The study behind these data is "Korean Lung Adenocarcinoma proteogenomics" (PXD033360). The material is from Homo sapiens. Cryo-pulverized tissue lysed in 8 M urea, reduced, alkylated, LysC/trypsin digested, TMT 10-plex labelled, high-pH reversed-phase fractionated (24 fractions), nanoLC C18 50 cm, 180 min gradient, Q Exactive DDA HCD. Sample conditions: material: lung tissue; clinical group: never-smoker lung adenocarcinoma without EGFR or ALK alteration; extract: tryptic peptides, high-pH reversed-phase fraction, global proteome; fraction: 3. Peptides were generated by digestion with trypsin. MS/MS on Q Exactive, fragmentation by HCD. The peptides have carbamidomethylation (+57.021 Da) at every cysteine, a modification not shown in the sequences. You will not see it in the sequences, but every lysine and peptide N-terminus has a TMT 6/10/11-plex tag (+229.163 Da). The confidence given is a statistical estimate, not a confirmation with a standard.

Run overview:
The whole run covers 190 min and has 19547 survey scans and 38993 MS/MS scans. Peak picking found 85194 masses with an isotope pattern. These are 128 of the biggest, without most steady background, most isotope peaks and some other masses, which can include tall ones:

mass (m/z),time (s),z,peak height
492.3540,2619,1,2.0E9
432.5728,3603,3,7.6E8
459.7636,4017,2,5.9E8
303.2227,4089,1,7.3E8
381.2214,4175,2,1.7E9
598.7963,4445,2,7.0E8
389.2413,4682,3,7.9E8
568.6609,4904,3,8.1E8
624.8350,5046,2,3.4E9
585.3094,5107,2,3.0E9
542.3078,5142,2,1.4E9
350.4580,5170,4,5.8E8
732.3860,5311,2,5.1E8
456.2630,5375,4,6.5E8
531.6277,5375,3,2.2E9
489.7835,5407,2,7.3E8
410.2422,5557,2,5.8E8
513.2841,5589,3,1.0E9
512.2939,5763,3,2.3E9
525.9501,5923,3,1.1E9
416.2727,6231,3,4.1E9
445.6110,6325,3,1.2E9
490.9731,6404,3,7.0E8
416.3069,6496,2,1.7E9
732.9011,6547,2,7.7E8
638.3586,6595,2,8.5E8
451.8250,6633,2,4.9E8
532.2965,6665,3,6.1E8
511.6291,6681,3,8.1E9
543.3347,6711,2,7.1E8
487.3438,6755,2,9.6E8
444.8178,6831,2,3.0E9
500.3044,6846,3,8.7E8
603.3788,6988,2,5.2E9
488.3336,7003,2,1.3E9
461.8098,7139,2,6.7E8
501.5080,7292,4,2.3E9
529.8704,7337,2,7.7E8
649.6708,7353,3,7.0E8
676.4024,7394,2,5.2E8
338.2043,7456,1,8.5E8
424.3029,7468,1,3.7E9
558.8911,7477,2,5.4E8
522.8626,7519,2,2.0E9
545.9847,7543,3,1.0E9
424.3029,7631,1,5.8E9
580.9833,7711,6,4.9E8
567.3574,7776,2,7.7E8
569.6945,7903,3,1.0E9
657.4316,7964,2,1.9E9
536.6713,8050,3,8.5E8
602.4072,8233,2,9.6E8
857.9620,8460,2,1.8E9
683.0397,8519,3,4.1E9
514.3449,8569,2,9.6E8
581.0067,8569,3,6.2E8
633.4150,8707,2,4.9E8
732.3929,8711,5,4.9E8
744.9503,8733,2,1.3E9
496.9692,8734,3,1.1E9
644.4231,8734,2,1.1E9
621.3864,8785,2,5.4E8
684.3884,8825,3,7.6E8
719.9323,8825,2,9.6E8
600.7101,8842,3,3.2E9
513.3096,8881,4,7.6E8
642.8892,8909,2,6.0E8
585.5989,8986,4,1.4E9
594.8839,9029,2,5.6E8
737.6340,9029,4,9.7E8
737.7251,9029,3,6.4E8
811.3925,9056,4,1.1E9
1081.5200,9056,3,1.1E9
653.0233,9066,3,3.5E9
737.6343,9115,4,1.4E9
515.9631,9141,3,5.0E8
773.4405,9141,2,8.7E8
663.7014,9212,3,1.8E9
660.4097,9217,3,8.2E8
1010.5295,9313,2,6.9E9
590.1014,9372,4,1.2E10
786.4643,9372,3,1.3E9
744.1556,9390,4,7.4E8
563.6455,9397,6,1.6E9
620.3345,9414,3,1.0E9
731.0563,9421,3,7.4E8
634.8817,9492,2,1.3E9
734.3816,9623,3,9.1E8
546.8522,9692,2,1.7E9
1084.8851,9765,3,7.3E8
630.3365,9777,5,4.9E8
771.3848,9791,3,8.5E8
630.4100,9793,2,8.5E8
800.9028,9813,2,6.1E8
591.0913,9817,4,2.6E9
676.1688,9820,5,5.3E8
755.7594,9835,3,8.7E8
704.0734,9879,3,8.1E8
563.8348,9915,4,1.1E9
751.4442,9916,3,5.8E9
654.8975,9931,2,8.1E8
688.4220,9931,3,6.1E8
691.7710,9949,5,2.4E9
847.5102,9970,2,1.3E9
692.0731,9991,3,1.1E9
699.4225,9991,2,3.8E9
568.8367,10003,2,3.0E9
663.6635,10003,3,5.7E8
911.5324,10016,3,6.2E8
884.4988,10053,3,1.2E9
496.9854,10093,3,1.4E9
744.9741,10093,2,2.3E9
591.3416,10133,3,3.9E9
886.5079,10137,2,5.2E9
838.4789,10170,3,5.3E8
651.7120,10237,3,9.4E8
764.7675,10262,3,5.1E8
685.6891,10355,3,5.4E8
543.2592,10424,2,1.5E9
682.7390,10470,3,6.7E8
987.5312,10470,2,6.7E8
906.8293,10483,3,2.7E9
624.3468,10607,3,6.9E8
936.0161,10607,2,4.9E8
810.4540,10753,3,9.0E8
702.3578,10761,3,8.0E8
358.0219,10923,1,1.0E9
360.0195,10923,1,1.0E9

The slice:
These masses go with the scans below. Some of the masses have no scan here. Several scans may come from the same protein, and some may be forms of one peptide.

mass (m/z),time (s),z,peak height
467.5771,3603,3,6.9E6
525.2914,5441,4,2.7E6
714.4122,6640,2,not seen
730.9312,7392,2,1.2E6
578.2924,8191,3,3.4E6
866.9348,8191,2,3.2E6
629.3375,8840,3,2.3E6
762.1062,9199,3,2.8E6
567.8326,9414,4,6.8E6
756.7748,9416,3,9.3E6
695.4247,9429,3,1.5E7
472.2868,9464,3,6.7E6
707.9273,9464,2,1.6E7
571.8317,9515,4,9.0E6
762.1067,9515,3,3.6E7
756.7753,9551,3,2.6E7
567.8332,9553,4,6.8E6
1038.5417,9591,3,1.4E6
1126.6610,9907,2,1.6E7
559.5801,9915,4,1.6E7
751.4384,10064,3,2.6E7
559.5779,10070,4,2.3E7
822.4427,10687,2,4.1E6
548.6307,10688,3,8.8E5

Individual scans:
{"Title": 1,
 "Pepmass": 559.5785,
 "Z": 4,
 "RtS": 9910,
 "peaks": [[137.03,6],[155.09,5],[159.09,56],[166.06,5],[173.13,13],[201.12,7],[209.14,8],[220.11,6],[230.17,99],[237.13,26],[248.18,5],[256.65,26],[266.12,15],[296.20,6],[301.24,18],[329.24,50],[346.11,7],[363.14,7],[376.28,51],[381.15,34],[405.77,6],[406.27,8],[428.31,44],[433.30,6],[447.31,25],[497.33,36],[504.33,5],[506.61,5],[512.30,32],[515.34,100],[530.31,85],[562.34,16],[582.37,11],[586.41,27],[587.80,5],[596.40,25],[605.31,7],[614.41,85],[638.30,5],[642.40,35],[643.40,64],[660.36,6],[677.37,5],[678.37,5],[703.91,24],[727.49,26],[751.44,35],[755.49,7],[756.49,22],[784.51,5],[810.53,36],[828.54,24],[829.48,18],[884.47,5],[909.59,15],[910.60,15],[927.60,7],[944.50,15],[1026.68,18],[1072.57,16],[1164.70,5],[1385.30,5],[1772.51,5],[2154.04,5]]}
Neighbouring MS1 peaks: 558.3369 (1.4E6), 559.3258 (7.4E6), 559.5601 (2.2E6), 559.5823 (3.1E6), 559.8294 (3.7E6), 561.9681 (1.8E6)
Shortlist:
1. VVSVLTVVHQDWLN(-nh3)GK	likely, 75%
Ions assigned:
376.28: y1
433.30: y2
530.31: y3
643.40: y4
829.48: y5
944.50: y6
1072.57: y7
605.31: y8(2+)
329.24: b1
428.31: b2
515.34: b3
614.41: b4
727.49: b5
828.54: b6
927.60: b7
1026.68: b8
582.37: b9(2+)
703.91: b11(2+)
512.30: y3-H2O
497.33: b3-H2O
596.40: b4-H2O
810.53: b6-H2O
909.59: b7-H2O
301.24: a1
586.41: a4
173.13: internal-TV-CO
201.12: internal-TV
209.14: internal-VH-CO
237.13: internal-VH
266.12: internal-HQ
381.15: internal-HQD
159.09: Imm-W
230.17: whole tag
910.60: b7-H2O iso1

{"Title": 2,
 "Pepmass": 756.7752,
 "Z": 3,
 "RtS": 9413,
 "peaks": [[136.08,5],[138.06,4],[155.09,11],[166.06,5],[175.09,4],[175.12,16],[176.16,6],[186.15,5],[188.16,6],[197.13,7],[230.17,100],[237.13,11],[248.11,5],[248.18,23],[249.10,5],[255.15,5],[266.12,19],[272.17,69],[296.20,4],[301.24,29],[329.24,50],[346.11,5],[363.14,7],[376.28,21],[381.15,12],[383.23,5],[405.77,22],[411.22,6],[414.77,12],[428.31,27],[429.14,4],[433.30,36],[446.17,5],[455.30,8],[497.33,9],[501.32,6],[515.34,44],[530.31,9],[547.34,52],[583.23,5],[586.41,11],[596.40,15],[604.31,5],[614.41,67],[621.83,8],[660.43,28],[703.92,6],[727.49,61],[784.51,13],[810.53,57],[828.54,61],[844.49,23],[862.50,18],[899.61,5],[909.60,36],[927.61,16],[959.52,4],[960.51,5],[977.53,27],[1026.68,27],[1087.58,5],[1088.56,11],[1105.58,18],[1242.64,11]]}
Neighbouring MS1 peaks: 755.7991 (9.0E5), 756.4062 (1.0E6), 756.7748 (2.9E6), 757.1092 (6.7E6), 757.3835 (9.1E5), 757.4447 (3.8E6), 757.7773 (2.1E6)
Shortlist:
1. VVSVLTVVHQDW(ox)LNGK	probable, 90%
Ions assigned:
376.28: y1
433.30: y2
547.34: y3
660.43: y4
862.50: y5
977.53: y6
1105.58: y7
1242.64: y8
621.83: y8(2+)
329.24: b1
428.31: b2
515.34: b3
614.41: b4
727.49: b5
828.54: b6
927.61: b7
1026.68: b8
703.92: b11(2+)
530.31: y3-NH3
959.52: y6-H2O
960.51: y6-NH3
1087.58: y7-H2O
1088.56: y7-NH3
497.33: b3-H2O
596.40: b4-H2O
810.53: b6-H2O
909.60: b7-H2O
301.24: a1
586.41: a4
899.61: a7
237.13: internal-VH
266.12: internal-HQ
381.15: internal-HQD
446.17: internal-QDW(ox)
583.23: internal-HQDW(ox)
230.17: whole tag

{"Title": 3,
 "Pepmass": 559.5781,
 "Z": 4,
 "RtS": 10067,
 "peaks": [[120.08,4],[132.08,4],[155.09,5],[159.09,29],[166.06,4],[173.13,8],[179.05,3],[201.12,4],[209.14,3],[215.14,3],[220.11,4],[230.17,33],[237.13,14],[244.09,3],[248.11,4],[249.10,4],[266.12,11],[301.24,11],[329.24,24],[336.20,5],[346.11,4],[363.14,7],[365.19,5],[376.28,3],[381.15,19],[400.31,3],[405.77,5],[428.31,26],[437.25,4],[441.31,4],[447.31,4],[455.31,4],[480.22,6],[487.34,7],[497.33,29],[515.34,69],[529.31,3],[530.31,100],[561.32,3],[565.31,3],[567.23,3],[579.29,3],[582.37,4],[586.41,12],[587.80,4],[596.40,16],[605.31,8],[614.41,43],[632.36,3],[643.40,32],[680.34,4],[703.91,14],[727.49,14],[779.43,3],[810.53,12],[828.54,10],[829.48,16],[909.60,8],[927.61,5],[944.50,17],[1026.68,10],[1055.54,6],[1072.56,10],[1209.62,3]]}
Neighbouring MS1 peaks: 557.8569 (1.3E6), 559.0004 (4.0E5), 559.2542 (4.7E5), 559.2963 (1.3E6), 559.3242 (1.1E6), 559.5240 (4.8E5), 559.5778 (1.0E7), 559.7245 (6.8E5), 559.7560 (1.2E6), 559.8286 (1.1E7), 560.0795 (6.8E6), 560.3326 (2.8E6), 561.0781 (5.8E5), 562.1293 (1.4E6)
Relative to scan 2, the neutral mass is about 33.02 Da lighter. Recurring here: that scan's b3, b4, b5, b6, b7, b8, b11(2+) and y1. Moved by the same mass, divided by the ion's charge: scan 2's y5 to 829.48, y6 to 944.50, y7 to 1072.56, y8 to 1209.62, y8(2+) to 605.31.
Shortlist:
1. VVSVLTVVHQDWLN(-nh3)GK	likely, 75%
Ions assigned:
376.28: y1
530.31: y3
643.40: y4
829.48: y5
944.50: y6
1072.56: y7
1209.62: y8
605.31: y8(2+)
329.24: b1
428.31: b2
515.34: b3
614.41: b4
727.49: b5
828.54: b6
927.61: b7
1026.68: b8
582.37: b9(2+)
703.91: b11(2+)
1055.54: y7-NH3
497.33: b3-H2O
596.40: b4-H2O
810.53: b6-H2O
909.60: b7-H2O
301.24: a1
400.31: a2
487.34: a3
586.41: a4
173.13: internal-TV-CO
201.12: internal-TV
209.14: internal-VH-CO
215.14: internal-LT
237.13: internal-VH
244.09: internal-QD
266.12: internal-HQ
336.20: internal-VVH
365.19: internal-VHQ
381.15: internal-HQD
437.25: internal-TVVH
480.22: internal-VHQD
567.23: internal-HQDW
159.09: Imm-W
230.17: whole tag

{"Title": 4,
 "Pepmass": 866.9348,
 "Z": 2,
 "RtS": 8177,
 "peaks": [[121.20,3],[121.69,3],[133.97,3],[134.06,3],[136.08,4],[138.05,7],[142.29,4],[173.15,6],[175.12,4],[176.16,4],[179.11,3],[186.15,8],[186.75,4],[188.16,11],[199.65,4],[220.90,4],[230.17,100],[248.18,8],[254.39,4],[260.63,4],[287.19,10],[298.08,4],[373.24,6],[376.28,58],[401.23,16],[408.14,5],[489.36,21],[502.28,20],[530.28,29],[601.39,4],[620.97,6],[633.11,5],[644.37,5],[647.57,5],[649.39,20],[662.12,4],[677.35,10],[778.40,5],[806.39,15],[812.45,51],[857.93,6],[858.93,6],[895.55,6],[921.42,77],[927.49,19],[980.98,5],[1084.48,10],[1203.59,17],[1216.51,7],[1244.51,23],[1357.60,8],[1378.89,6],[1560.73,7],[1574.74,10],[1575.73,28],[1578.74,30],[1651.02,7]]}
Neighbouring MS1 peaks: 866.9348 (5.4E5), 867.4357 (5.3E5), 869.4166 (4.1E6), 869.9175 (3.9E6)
Shortlist:
1. GNEFEDYCLK	confident, 99%
Ions assigned:
376.28: y1
489.36: y2
649.39: y3
812.45: y4
927.49: y5
1203.59: y7
287.19: b1
401.23: b2
530.28: b3
677.35: b4
806.39: b5
921.42: b6
1084.48: b7
1244.51: b8
1357.60: b9
373.24: a2
502.28: a3
778.40: a5
1216.51: a8
857.93: prec-H2O(2+)
408.14: internal-EDY
136.08: Imm-Y
230.17: whole tag

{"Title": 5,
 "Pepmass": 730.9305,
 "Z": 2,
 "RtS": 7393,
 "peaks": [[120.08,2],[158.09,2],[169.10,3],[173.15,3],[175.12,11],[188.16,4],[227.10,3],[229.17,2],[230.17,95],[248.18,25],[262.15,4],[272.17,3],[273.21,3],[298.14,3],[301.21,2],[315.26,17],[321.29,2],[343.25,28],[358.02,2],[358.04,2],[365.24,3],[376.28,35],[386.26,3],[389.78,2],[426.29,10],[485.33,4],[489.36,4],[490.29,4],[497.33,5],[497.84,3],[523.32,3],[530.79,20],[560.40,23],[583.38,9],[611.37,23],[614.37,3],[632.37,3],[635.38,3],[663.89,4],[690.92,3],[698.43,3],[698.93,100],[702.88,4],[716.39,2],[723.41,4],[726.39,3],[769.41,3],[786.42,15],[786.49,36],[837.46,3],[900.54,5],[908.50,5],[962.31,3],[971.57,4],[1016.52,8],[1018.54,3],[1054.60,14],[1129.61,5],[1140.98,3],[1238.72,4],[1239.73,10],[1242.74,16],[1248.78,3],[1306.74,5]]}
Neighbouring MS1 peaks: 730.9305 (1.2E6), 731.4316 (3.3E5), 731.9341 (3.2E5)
Shortlist:
1. LM(ox)ANPEALK	confident, 99%
Ions assigned:
376.28: y1
489.36: y2
560.40: y3
786.49: y5
900.54: y6
971.57: y7
343.25: b1
490.29: b2
1054.60: y8-CH4SO
426.29: b2-CH4SO
497.33: b3-CH4SO
611.37: b4-CH4SO
908.50: b7-CH4SO
315.26: a1
698.93: prec-CH4SO(2+)
298.14: internal-PEA
230.17: whole tag

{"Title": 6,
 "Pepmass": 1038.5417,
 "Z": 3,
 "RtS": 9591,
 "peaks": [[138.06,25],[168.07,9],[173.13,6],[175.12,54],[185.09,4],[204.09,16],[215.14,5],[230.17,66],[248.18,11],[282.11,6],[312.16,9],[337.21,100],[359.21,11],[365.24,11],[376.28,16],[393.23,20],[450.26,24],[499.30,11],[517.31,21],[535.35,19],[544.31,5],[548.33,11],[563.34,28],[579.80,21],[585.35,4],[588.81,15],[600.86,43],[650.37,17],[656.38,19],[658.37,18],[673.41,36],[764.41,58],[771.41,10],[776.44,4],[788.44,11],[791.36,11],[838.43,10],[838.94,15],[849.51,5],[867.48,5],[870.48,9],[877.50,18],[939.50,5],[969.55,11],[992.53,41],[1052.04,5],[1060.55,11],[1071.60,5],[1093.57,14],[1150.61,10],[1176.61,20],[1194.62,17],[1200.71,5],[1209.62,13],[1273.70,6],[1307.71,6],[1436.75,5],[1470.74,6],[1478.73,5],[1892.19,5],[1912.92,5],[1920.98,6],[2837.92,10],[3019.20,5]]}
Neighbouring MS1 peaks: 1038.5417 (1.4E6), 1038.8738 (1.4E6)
Shortlist:
1. YGISNIDTTIEGTSDDLTVVDAASLRR isolated at M+2	confident, 99%
Ions assigned:
175.12: y1
673.41: y6
337.21: y6(2+)
788.44: y7
544.31: y10(2+)
1200.71: y11
600.86: y11(2+)
658.37: y12(2+)
838.43: y16(2+)
1060.55: y20(2+)
393.23: b1
450.26: b2
563.34: b3
650.37: b4
764.41: b5
877.50: b6
992.53: b7
1093.57: b8
1194.62: b9
1307.71: b10
1436.75: b11
585.35: y5-NH3
656.38: y6-NH3
771.41: y7-NH3
870.48: y8-NH3
969.55: y9-NH3
1052.04: y20-NH3(2+)
1176.61: b9-H2O
365.24: a1
535.35: a3
849.51: a6
215.14: internal-TI
230.17: whole tag
838.94: y16(2+) iso1

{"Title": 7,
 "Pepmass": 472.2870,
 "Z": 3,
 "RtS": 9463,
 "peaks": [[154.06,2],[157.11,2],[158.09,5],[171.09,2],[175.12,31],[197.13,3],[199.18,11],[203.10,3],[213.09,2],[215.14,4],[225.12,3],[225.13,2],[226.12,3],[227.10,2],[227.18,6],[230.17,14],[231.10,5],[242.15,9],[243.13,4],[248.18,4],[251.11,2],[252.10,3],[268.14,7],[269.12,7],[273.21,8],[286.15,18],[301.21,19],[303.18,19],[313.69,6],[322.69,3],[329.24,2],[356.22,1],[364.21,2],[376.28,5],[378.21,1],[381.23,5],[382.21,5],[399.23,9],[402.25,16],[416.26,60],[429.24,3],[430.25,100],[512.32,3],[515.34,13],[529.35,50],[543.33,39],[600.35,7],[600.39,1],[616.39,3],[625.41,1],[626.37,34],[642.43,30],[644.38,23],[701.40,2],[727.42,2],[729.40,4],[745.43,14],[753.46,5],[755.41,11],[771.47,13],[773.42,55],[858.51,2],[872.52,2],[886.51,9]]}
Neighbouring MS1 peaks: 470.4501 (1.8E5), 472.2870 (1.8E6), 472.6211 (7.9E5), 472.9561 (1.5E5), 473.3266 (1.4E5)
Shortlist:
1. AEITELILQR	confident, 99%
Ions assigned:
175.12: y1
303.18: y2
416.26: y3
529.35: y4
642.43: y5
771.47: y6
872.52: y7
301.21: b1
430.25: b2
543.33: b3
644.38: b4
773.42: b5
886.51: b6
157.11: y1-H2O
158.09: y1-NH3
286.15: y2-NH3
399.23: y3-NH3
512.32: y4-NH3
625.41: y5-NH3
753.46: y6-H2O
626.37: b4-H2O
755.41: b5-H2O
273.21: a1
402.25: a2
515.34: a3
616.39: a4
745.43: a5
858.51: a6
197.13: internal-IT-H2O
199.18: internal-LI-CO
203.10: internal-TE-CO
213.09: internal-TE-H2O
215.14: internal-IT
225.12: internal-EI-H2O
227.18: internal-LI
231.10: internal-TE
242.15: internal-LQ
243.13: internal-EI
356.22: internal-ELI
230.17: whole tag

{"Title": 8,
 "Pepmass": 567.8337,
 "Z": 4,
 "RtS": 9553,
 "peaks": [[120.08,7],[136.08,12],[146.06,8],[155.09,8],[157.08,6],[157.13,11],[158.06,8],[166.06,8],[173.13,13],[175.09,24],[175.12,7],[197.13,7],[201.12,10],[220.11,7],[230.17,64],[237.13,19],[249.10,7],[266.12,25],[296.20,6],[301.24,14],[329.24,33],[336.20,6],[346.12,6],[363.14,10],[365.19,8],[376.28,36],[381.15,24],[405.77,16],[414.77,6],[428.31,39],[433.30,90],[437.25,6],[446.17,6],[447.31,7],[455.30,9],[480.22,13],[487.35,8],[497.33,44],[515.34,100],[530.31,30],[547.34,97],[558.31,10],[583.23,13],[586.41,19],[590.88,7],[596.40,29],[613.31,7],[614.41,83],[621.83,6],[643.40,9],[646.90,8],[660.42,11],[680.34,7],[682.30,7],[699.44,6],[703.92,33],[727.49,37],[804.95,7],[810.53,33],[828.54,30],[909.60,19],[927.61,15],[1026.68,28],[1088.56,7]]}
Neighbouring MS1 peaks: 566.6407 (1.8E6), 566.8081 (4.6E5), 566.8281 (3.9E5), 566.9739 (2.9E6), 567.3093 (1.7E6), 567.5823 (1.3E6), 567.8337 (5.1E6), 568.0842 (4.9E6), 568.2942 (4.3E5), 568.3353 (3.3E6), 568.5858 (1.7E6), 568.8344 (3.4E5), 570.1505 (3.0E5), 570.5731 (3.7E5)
Same neutral mass as scan 2, in a different charge state, but 2 min later. The peaks in common include that scan's b7, b8, b11(2+), y1, y2, y3, y4 and y8(2+).
Shortlist:
1. VVSVLTVVHQDW(ox)LNGK	probable, 90%
Ions assigned:
376.28: y1
433.30: y2
547.34: y3
660.42: y4
621.83: y8(2+)
329.24: b1
428.31: b2
515.34: b3
614.41: b4
727.49: b5
828.54: b6
927.61: b7
1026.68: b8
703.92: b11(2+)
804.95: b12(2+)
530.31: y3-NH3
643.40: y4-NH3
1088.56: y7-NH3
613.31: y8-NH3(2+)
497.33: b3-H2O
596.40: b4-H2O
810.53: b6-H2O
909.60: b7-H2O
301.24: a1
487.35: a3
586.41: a4
173.13: internal-TV-CO
201.12: internal-TV
237.13: internal-VH
266.12: internal-HQ
336.20: internal-VVH
365.19: internal-VHQ
381.15: internal-HQD
437.25: internal-TVVH
446.17: internal-QDW(ox)
480.22: internal-VHQD
583.23: internal-HQDW(ox)
230.17: whole tag

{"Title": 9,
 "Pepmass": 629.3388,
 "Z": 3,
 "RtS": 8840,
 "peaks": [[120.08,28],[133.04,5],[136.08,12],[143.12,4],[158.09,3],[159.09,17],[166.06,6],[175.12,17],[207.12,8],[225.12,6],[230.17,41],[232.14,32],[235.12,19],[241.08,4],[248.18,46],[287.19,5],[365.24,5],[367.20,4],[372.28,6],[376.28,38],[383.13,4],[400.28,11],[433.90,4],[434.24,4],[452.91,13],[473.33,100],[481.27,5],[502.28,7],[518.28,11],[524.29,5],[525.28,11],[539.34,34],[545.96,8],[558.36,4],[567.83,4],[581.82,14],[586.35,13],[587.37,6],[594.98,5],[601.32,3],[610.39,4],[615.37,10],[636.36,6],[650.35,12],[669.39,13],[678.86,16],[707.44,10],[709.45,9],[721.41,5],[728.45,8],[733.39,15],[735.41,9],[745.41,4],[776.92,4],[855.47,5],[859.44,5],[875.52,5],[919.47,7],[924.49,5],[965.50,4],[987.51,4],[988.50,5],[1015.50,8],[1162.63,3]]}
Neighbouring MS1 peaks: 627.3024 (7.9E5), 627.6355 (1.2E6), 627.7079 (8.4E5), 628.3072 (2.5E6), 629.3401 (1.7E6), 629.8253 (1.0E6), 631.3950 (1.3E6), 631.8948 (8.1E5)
Shortlist:
1. GIWM(ox)WCVPHPK isolated at M+1	confident, 99%
Ions assigned:
376.28: y1
473.33: y2
610.39: y3
707.44: y4
287.19: b1
400.28: b2
586.35: b3
733.39: b4
919.47: b5
669.39: b4-CH4SO
855.47: b5-CH4SO
1015.50: b6-CH4SO
372.28: a2
558.36: a3
133.04: Imm-C(cam)
159.09: Imm-W
230.17: whole tag

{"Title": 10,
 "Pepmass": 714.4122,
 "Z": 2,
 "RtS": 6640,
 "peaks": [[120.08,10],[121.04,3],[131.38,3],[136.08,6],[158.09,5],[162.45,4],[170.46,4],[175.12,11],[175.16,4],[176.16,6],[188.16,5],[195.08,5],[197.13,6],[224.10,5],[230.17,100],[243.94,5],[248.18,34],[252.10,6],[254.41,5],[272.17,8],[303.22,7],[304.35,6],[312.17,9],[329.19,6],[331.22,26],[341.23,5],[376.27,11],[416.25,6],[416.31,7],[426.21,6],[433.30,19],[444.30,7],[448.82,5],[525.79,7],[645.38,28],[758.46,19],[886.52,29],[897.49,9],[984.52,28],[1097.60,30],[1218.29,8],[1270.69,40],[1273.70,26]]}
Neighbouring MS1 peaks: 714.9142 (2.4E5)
Shortlist:
1. TLSGGIQVNGPR	confident, 99%
Ions assigned:
175.12: y1
272.17: y2
329.19: y3
897.49: y9
984.52: y10
1097.60: y11
331.22: b1
444.30: b2
645.38: b5
758.46: b6
886.52: b7
158.09: y1-NH3
312.17: y3-NH3
426.21: y4-NH3
303.22: a1
416.31: a2
230.17: whole tag

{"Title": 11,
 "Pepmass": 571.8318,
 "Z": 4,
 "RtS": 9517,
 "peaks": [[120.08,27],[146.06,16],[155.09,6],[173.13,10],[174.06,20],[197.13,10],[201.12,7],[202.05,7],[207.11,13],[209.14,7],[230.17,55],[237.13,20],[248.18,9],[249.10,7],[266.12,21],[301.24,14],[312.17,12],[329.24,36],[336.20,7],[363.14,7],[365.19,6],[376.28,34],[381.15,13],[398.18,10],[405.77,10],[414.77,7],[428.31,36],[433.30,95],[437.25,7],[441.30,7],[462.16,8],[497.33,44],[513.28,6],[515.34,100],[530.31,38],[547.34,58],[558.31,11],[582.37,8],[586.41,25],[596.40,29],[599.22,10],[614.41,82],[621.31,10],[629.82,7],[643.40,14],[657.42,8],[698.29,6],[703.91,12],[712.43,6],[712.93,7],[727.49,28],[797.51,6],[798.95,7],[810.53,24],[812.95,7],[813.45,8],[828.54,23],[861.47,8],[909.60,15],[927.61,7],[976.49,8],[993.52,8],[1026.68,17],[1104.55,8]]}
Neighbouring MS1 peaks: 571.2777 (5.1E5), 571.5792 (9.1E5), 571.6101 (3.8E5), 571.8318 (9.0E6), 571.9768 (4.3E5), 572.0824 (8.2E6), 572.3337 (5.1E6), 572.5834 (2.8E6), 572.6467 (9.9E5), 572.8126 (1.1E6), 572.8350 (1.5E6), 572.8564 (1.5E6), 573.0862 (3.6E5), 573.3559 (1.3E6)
Compared with scan 8, the neutral mass is about 15.99 Da heavier. Recurring here: scan 8's b5, b6, b7, b8, b11(2+), y1, y2 and y3. Shifted by that mass, divided by the ion's charge: scan 8's b12(2+) to 812.95, y8(2+) to 629.82.
Shortlist:
1. VVSVLTVVHQDW(diox)LNGK	probable, 90%
Ions assigned:
376.28: y1
433.30: y2
547.34: y3
993.52: y6
629.82: y8(2+)
329.24: b1
428.31: b2
515.34: b3
614.41: b4
727.49: b5
828.54: b6
927.61: b7
1026.68: b8
582.37: b9(2+)
703.91: b11(2+)
812.95: b12(2+)
530.31: y3-NH3
643.40: y4-NH3
861.47: y5-NH3
976.49: y6-NH3
1104.55: y7-NH3
621.31: y8-NH3(2+)
497.33: b3-H2O
596.40: b4-H2O
810.53: b6-H2O
909.60: b7-H2O
301.24: a1
586.41: a4
173.13: internal-TV-CO
201.12: internal-TV
209.14: internal-VH-CO
237.13: internal-VH
266.12: internal-HQ
336.20: internal-VVH
365.19: internal-VHQ
381.15: internal-HQD
437.25: internal-TVVH
462.16: internal-QDW(diox)
599.22: internal-HQDW(diox)
230.17: whole tag

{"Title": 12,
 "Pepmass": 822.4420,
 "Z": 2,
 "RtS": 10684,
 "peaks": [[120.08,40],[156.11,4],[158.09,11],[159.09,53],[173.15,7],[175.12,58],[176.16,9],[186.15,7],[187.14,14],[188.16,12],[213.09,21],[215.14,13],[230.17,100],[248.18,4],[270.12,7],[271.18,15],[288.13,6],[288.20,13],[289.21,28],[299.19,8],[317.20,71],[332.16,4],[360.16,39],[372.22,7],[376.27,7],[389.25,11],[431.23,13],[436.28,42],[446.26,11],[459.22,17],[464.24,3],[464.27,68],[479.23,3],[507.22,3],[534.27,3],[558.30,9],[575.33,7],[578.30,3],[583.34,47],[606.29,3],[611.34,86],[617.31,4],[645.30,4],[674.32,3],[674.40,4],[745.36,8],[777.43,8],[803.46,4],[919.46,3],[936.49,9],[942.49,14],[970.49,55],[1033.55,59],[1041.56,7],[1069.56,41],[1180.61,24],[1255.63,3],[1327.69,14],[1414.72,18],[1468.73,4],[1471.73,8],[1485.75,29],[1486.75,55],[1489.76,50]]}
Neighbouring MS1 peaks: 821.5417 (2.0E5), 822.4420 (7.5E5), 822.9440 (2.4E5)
Shortlist:
1. SFFPDFVWTLR	confident, 99%
Ions assigned:
175.12: y1
288.20: y2
389.25: y3
575.33: y4
674.40: y5
936.49: y7
1033.55: y8
1180.61: y9
1327.69: y10
317.20: b1
464.27: b2
611.34: b3
970.49: b6
1069.56: b7
1255.63: b8
158.09: y1-NH3
271.18: y2-NH3
372.22: y3-NH3
558.30: y4-NH3
803.46: y6-H2O
919.46: y7-NH3
446.26: b2-H2O
289.21: a1
436.28: a2
583.34: a3
942.49: a6
1041.56: a7
187.14: internal-TL-CO
213.09: internal-PD
215.14: internal-TL
270.12: internal-WT-H2O
288.13: internal-WT
360.16: internal-FPD
459.22: internal-PDFV
507.22: internal-FFPD
534.27: internal-FVWT
645.30: internal-PDFVW
120.08: Imm-F
159.09: Imm-W
230.17: whole tag

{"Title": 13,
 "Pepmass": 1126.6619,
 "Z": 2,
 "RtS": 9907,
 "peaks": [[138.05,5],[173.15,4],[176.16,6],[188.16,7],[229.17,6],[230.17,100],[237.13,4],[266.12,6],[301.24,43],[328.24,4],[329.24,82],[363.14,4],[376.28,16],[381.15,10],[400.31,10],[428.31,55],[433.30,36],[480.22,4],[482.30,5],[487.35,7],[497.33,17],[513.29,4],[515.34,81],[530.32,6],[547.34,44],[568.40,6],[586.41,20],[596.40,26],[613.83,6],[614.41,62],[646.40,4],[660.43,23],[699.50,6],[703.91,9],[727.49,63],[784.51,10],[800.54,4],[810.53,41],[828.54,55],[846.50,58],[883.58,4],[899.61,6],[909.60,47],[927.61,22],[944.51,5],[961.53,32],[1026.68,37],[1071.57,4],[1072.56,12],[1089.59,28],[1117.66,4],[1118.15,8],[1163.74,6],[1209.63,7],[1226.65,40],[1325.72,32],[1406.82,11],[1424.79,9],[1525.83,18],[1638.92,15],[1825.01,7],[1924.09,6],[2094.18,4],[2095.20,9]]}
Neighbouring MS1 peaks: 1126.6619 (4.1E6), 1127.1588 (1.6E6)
Relative to scan 2, the neutral mass is about 15.99 Da lighter. The peaks in common include scan 2's b6, b7, b8, b11(2+), y1, y2, y3 and y4. Moved by the same mass, divided by the ion's charge: that scan's y5 to 846.50, y6 to 961.53, y7 to 1089.59, y8 to 1226.65, y8(2+) to 613.83.
Shortlist:
1. VVSVLTVVHQDWLNGK	confident, 99%
Ions assigned:
376.28: y1
433.30: y2
547.34: y3
660.43: y4
846.50: y5
961.53: y6
1089.59: y7
1226.65: y8
613.83: y8(2+)
1325.72: y9
1424.79: y10
1525.83: y11
1638.92: y12
1825.01: y14
1924.09: y15
329.24: b1
428.31: b2
515.34: b3
614.41: b4
727.49: b5
828.54: b6
927.61: b7
1026.68: b8
1163.74: b9
646.40: b10(2+)
1406.82: b11
703.91: b11(2+)
530.32: y3-NH3
944.51: y6-NH3
1071.57: y7-H2O
1072.56: y7-NH3
1209.63: y8-NH3
497.33: b3-H2O
596.40: b4-H2O
810.53: b6-H2O
909.60: b7-H2O
301.24: a1
400.31: a2
487.35: a3
586.41: a4
699.50: a5
800.54: a6
899.61: a7
1117.66: prec-H2O(2+)
1118.15: prec-NH3(2+)
237.13: internal-VH
266.12: internal-HQ
381.15: internal-HQD
480.22: internal-VHQD
230.17: whole tag

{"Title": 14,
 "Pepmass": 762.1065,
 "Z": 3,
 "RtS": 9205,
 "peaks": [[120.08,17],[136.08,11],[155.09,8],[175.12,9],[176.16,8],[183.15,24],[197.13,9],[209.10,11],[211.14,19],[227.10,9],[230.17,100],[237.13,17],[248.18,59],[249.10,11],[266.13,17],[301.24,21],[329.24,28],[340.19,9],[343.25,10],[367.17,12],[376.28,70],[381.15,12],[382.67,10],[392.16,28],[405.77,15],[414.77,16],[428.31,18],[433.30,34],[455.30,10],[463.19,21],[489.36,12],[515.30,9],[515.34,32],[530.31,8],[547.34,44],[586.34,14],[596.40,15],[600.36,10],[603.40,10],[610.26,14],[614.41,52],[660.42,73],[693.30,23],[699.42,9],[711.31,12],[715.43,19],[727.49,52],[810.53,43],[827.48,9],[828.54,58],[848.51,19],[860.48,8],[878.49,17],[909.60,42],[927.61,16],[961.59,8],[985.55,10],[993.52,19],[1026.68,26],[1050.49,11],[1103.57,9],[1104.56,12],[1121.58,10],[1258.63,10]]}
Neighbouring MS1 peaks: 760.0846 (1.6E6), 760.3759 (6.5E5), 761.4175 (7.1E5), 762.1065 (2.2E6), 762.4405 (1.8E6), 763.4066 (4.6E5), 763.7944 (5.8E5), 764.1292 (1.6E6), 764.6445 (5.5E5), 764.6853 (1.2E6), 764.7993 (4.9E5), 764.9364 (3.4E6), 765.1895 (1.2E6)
The same neutral mass as scan 11, in a different charge state, but 5 min earlier. The peaks in common include that scan's b5, b6, b7, b8, y1, y2, y3 and y6.
Shortlist:
1. VVSVLTVVHQDW(diox)LNGK	probable, 90%
Ions assigned:
376.28: y1
433.30: y2
547.34: y3
660.42: y4
878.49: y5
993.52: y6
1121.58: y7
1258.63: y8
329.24: b1
428.31: b2
515.34: b3
614.41: b4
727.49: b5
828.54: b6
927.61: b7
1026.68: b8
530.31: y3-NH3
1103.57: y7-H2O
1104.56: y7-NH3
596.40: b4-H2O
810.53: b6-H2O
909.60: b7-H2O
860.48: b13-H2O(2+)
301.24: a1
237.13: internal-VH
266.13: internal-HQ
381.15: internal-HQD
230.17: whole tag

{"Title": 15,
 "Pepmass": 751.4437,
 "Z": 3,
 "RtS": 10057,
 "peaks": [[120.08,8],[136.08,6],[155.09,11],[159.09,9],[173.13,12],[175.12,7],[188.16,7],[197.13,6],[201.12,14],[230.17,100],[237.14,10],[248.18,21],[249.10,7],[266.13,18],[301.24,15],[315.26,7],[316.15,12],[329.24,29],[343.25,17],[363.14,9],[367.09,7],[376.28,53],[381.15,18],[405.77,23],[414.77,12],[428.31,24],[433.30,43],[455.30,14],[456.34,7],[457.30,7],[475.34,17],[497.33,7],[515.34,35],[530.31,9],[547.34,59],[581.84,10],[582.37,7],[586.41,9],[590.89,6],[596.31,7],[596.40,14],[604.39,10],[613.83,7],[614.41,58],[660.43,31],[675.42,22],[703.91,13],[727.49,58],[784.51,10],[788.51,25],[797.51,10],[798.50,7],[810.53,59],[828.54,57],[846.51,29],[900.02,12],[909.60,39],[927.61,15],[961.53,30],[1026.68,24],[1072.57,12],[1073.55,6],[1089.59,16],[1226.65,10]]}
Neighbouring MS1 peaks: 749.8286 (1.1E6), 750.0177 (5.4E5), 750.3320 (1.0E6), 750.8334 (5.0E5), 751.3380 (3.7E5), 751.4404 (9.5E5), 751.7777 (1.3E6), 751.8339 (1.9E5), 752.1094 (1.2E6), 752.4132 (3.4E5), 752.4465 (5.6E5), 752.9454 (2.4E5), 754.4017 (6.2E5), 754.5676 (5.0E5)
The same neutral mass as scan 13, at another charge, but 2 min later. Shared peaks include scan 13's y2, y3, y4, y5, y6, y7, y8 and y8(2+).
Shortlist:
1. VVSVLTVVHQDWLNGK	confident, 99%
Ions assigned:
376.28: y1
433.30: y2
547.34: y3
660.43: y4
846.51: y5
961.53: y6
1089.59: y7
1226.65: y8
613.83: y8(2+)
329.24: b1
428.31: b2
515.34: b3
614.41: b4
727.49: b5
828.54: b6
927.61: b7
1026.68: b8
582.37: b9(2+)
703.91: b11(2+)
530.31: y3-NH3
1072.57: y7-NH3
497.33: b3-H2O
596.40: b4-H2O
810.53: b6-H2O
909.60: b7-H2O
301.24: a1
586.41: a4
173.13: internal-TV-CO
201.12: internal-TV
237.14: internal-VH
266.13: internal-HQ
381.15: internal-HQD
159.09: Imm-W
230.17: whole tag

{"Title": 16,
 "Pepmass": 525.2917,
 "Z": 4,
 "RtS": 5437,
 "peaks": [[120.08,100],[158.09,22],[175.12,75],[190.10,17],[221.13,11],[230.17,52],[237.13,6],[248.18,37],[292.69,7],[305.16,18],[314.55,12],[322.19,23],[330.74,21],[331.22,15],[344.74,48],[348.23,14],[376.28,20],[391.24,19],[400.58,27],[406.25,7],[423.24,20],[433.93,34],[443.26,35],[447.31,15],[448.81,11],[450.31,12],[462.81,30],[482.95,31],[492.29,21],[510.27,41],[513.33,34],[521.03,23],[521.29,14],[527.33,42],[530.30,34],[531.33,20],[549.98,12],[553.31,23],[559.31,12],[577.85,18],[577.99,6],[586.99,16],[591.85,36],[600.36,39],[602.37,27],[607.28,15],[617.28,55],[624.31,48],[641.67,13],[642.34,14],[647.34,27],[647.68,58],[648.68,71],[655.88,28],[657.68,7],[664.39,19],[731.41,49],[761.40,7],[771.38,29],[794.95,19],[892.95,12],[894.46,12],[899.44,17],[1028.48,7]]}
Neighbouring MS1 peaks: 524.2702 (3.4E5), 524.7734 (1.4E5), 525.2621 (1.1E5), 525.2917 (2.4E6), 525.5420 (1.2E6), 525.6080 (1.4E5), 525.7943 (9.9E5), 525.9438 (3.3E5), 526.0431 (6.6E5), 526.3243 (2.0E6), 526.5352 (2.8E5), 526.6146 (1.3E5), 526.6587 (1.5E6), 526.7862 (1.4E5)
Shortlist:
1. TKPREEQFNSTFR	confident, 99%
Ions assigned:
175.12: y1
322.19: y2
423.24: y3
510.27: y4
624.31: y5
771.38: y6
899.44: y7
1028.48: y8
331.22: b1
344.74: b2(2+)
314.55: b4(3+)
600.36: b6(2+)
400.58: b6(3+)
664.39: b7(2+)
443.26: b7(3+)
492.29: b8(3+)
794.95: b9(2+)
530.30: b9(3+)
559.31: b10(3+)
158.09: y1-NH3
305.16: y2-NH3
607.28: y5-NH3
462.81: b4-NH3(2+)
527.33: b5-NH3(2+)
591.85: b6-NH3(2+)
655.88: b7-NH3(2+)
521.03: prec-NH3(4+)
120.08: Imm-F
230.17: whole tag
521.29: prec-NH3(4+) iso1
Probably co-isolated: TVTAEVQPQCGR [z=3] - b3 531.33, b4 602.37, y5 617.28, b5 731.41

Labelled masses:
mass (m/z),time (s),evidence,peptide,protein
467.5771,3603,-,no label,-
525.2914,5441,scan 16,TKPREEQFNSTFR,IGHG2
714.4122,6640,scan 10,TLSGGIQVNGPR,GBP1
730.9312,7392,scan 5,LM(ox)ANPEALK,GBP1
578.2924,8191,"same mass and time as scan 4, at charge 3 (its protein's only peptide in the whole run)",GNEFEDYCLK,DDX6 (rests on one peptide)
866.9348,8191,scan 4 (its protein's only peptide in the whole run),GNEFEDYCLK,DDX6 (rests on one peptide)
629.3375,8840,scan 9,GIWM(ox)WCVPHPK isolated at M+1,GBP1 (or a close relative)
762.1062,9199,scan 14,VVSVLTVVHQDW(diox)LNGK,IGHG2
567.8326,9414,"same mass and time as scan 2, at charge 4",VVSVLTVVHQDW(ox)LNGK,IGHG2
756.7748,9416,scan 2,VVSVLTVVHQDW(ox)LNGK,IGHG2
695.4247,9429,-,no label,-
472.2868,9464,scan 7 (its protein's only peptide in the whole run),AEITELILQR,TMPPE (rests on one peptide)
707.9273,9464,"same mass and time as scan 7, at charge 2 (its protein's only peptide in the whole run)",AEITELILQR,TMPPE (rests on one peptide)
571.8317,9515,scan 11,VVSVLTVVHQDW(diox)LNGK,IGHG2
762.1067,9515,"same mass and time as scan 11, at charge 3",VVSVLTVVHQDW(diox)LNGK,IGHG2
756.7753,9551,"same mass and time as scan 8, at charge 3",VVSVLTVVHQDW(ox)LNGK,IGHG2
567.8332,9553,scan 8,VVSVLTVVHQDW(ox)LNGK,IGHG2
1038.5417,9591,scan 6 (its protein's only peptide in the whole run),YGISNIDTTIEGTSDDLTVVDAASLRR isolated at M+2,MFF (rests on one peptide)
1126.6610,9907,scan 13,VVSVLTVVHQDWLNGK,IGHG2
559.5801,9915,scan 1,VVSVLTVVHQDWLN(-nh3)GK (uncertain),"IGHG2, if the peptide is right"
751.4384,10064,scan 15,VVSVLTVVHQDWLNGK,IGHG2
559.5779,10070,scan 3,VVSVLTVVHQDWLN(-nh3)GK (uncertain),"IGHG2, if the peptide is right"
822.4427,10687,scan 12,SFFPDFVWTLR,GBP1 (or a close relative)
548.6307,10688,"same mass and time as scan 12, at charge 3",SFFPDFVWTLR,GBP1 (or a close relative)

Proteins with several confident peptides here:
- Scans 2, 8, 11, 13, 14, 15 and 16: 2 peptides of Immunoglobulin heavy constant gamma 2 (IGHG2, P01859). These scans cover residues 168-196 of its 395 residues. Scans 1 and 3 may belong here too.
- Scans 5, 9, 10 and 12: 4 peptides of Guanylate-binding protein 1 (GBP1, P32455). These scans cover residues 21-29, 77-87, 173-183 and 281-292 of its 592 residues. 2 of the peptides could also come from a close relative.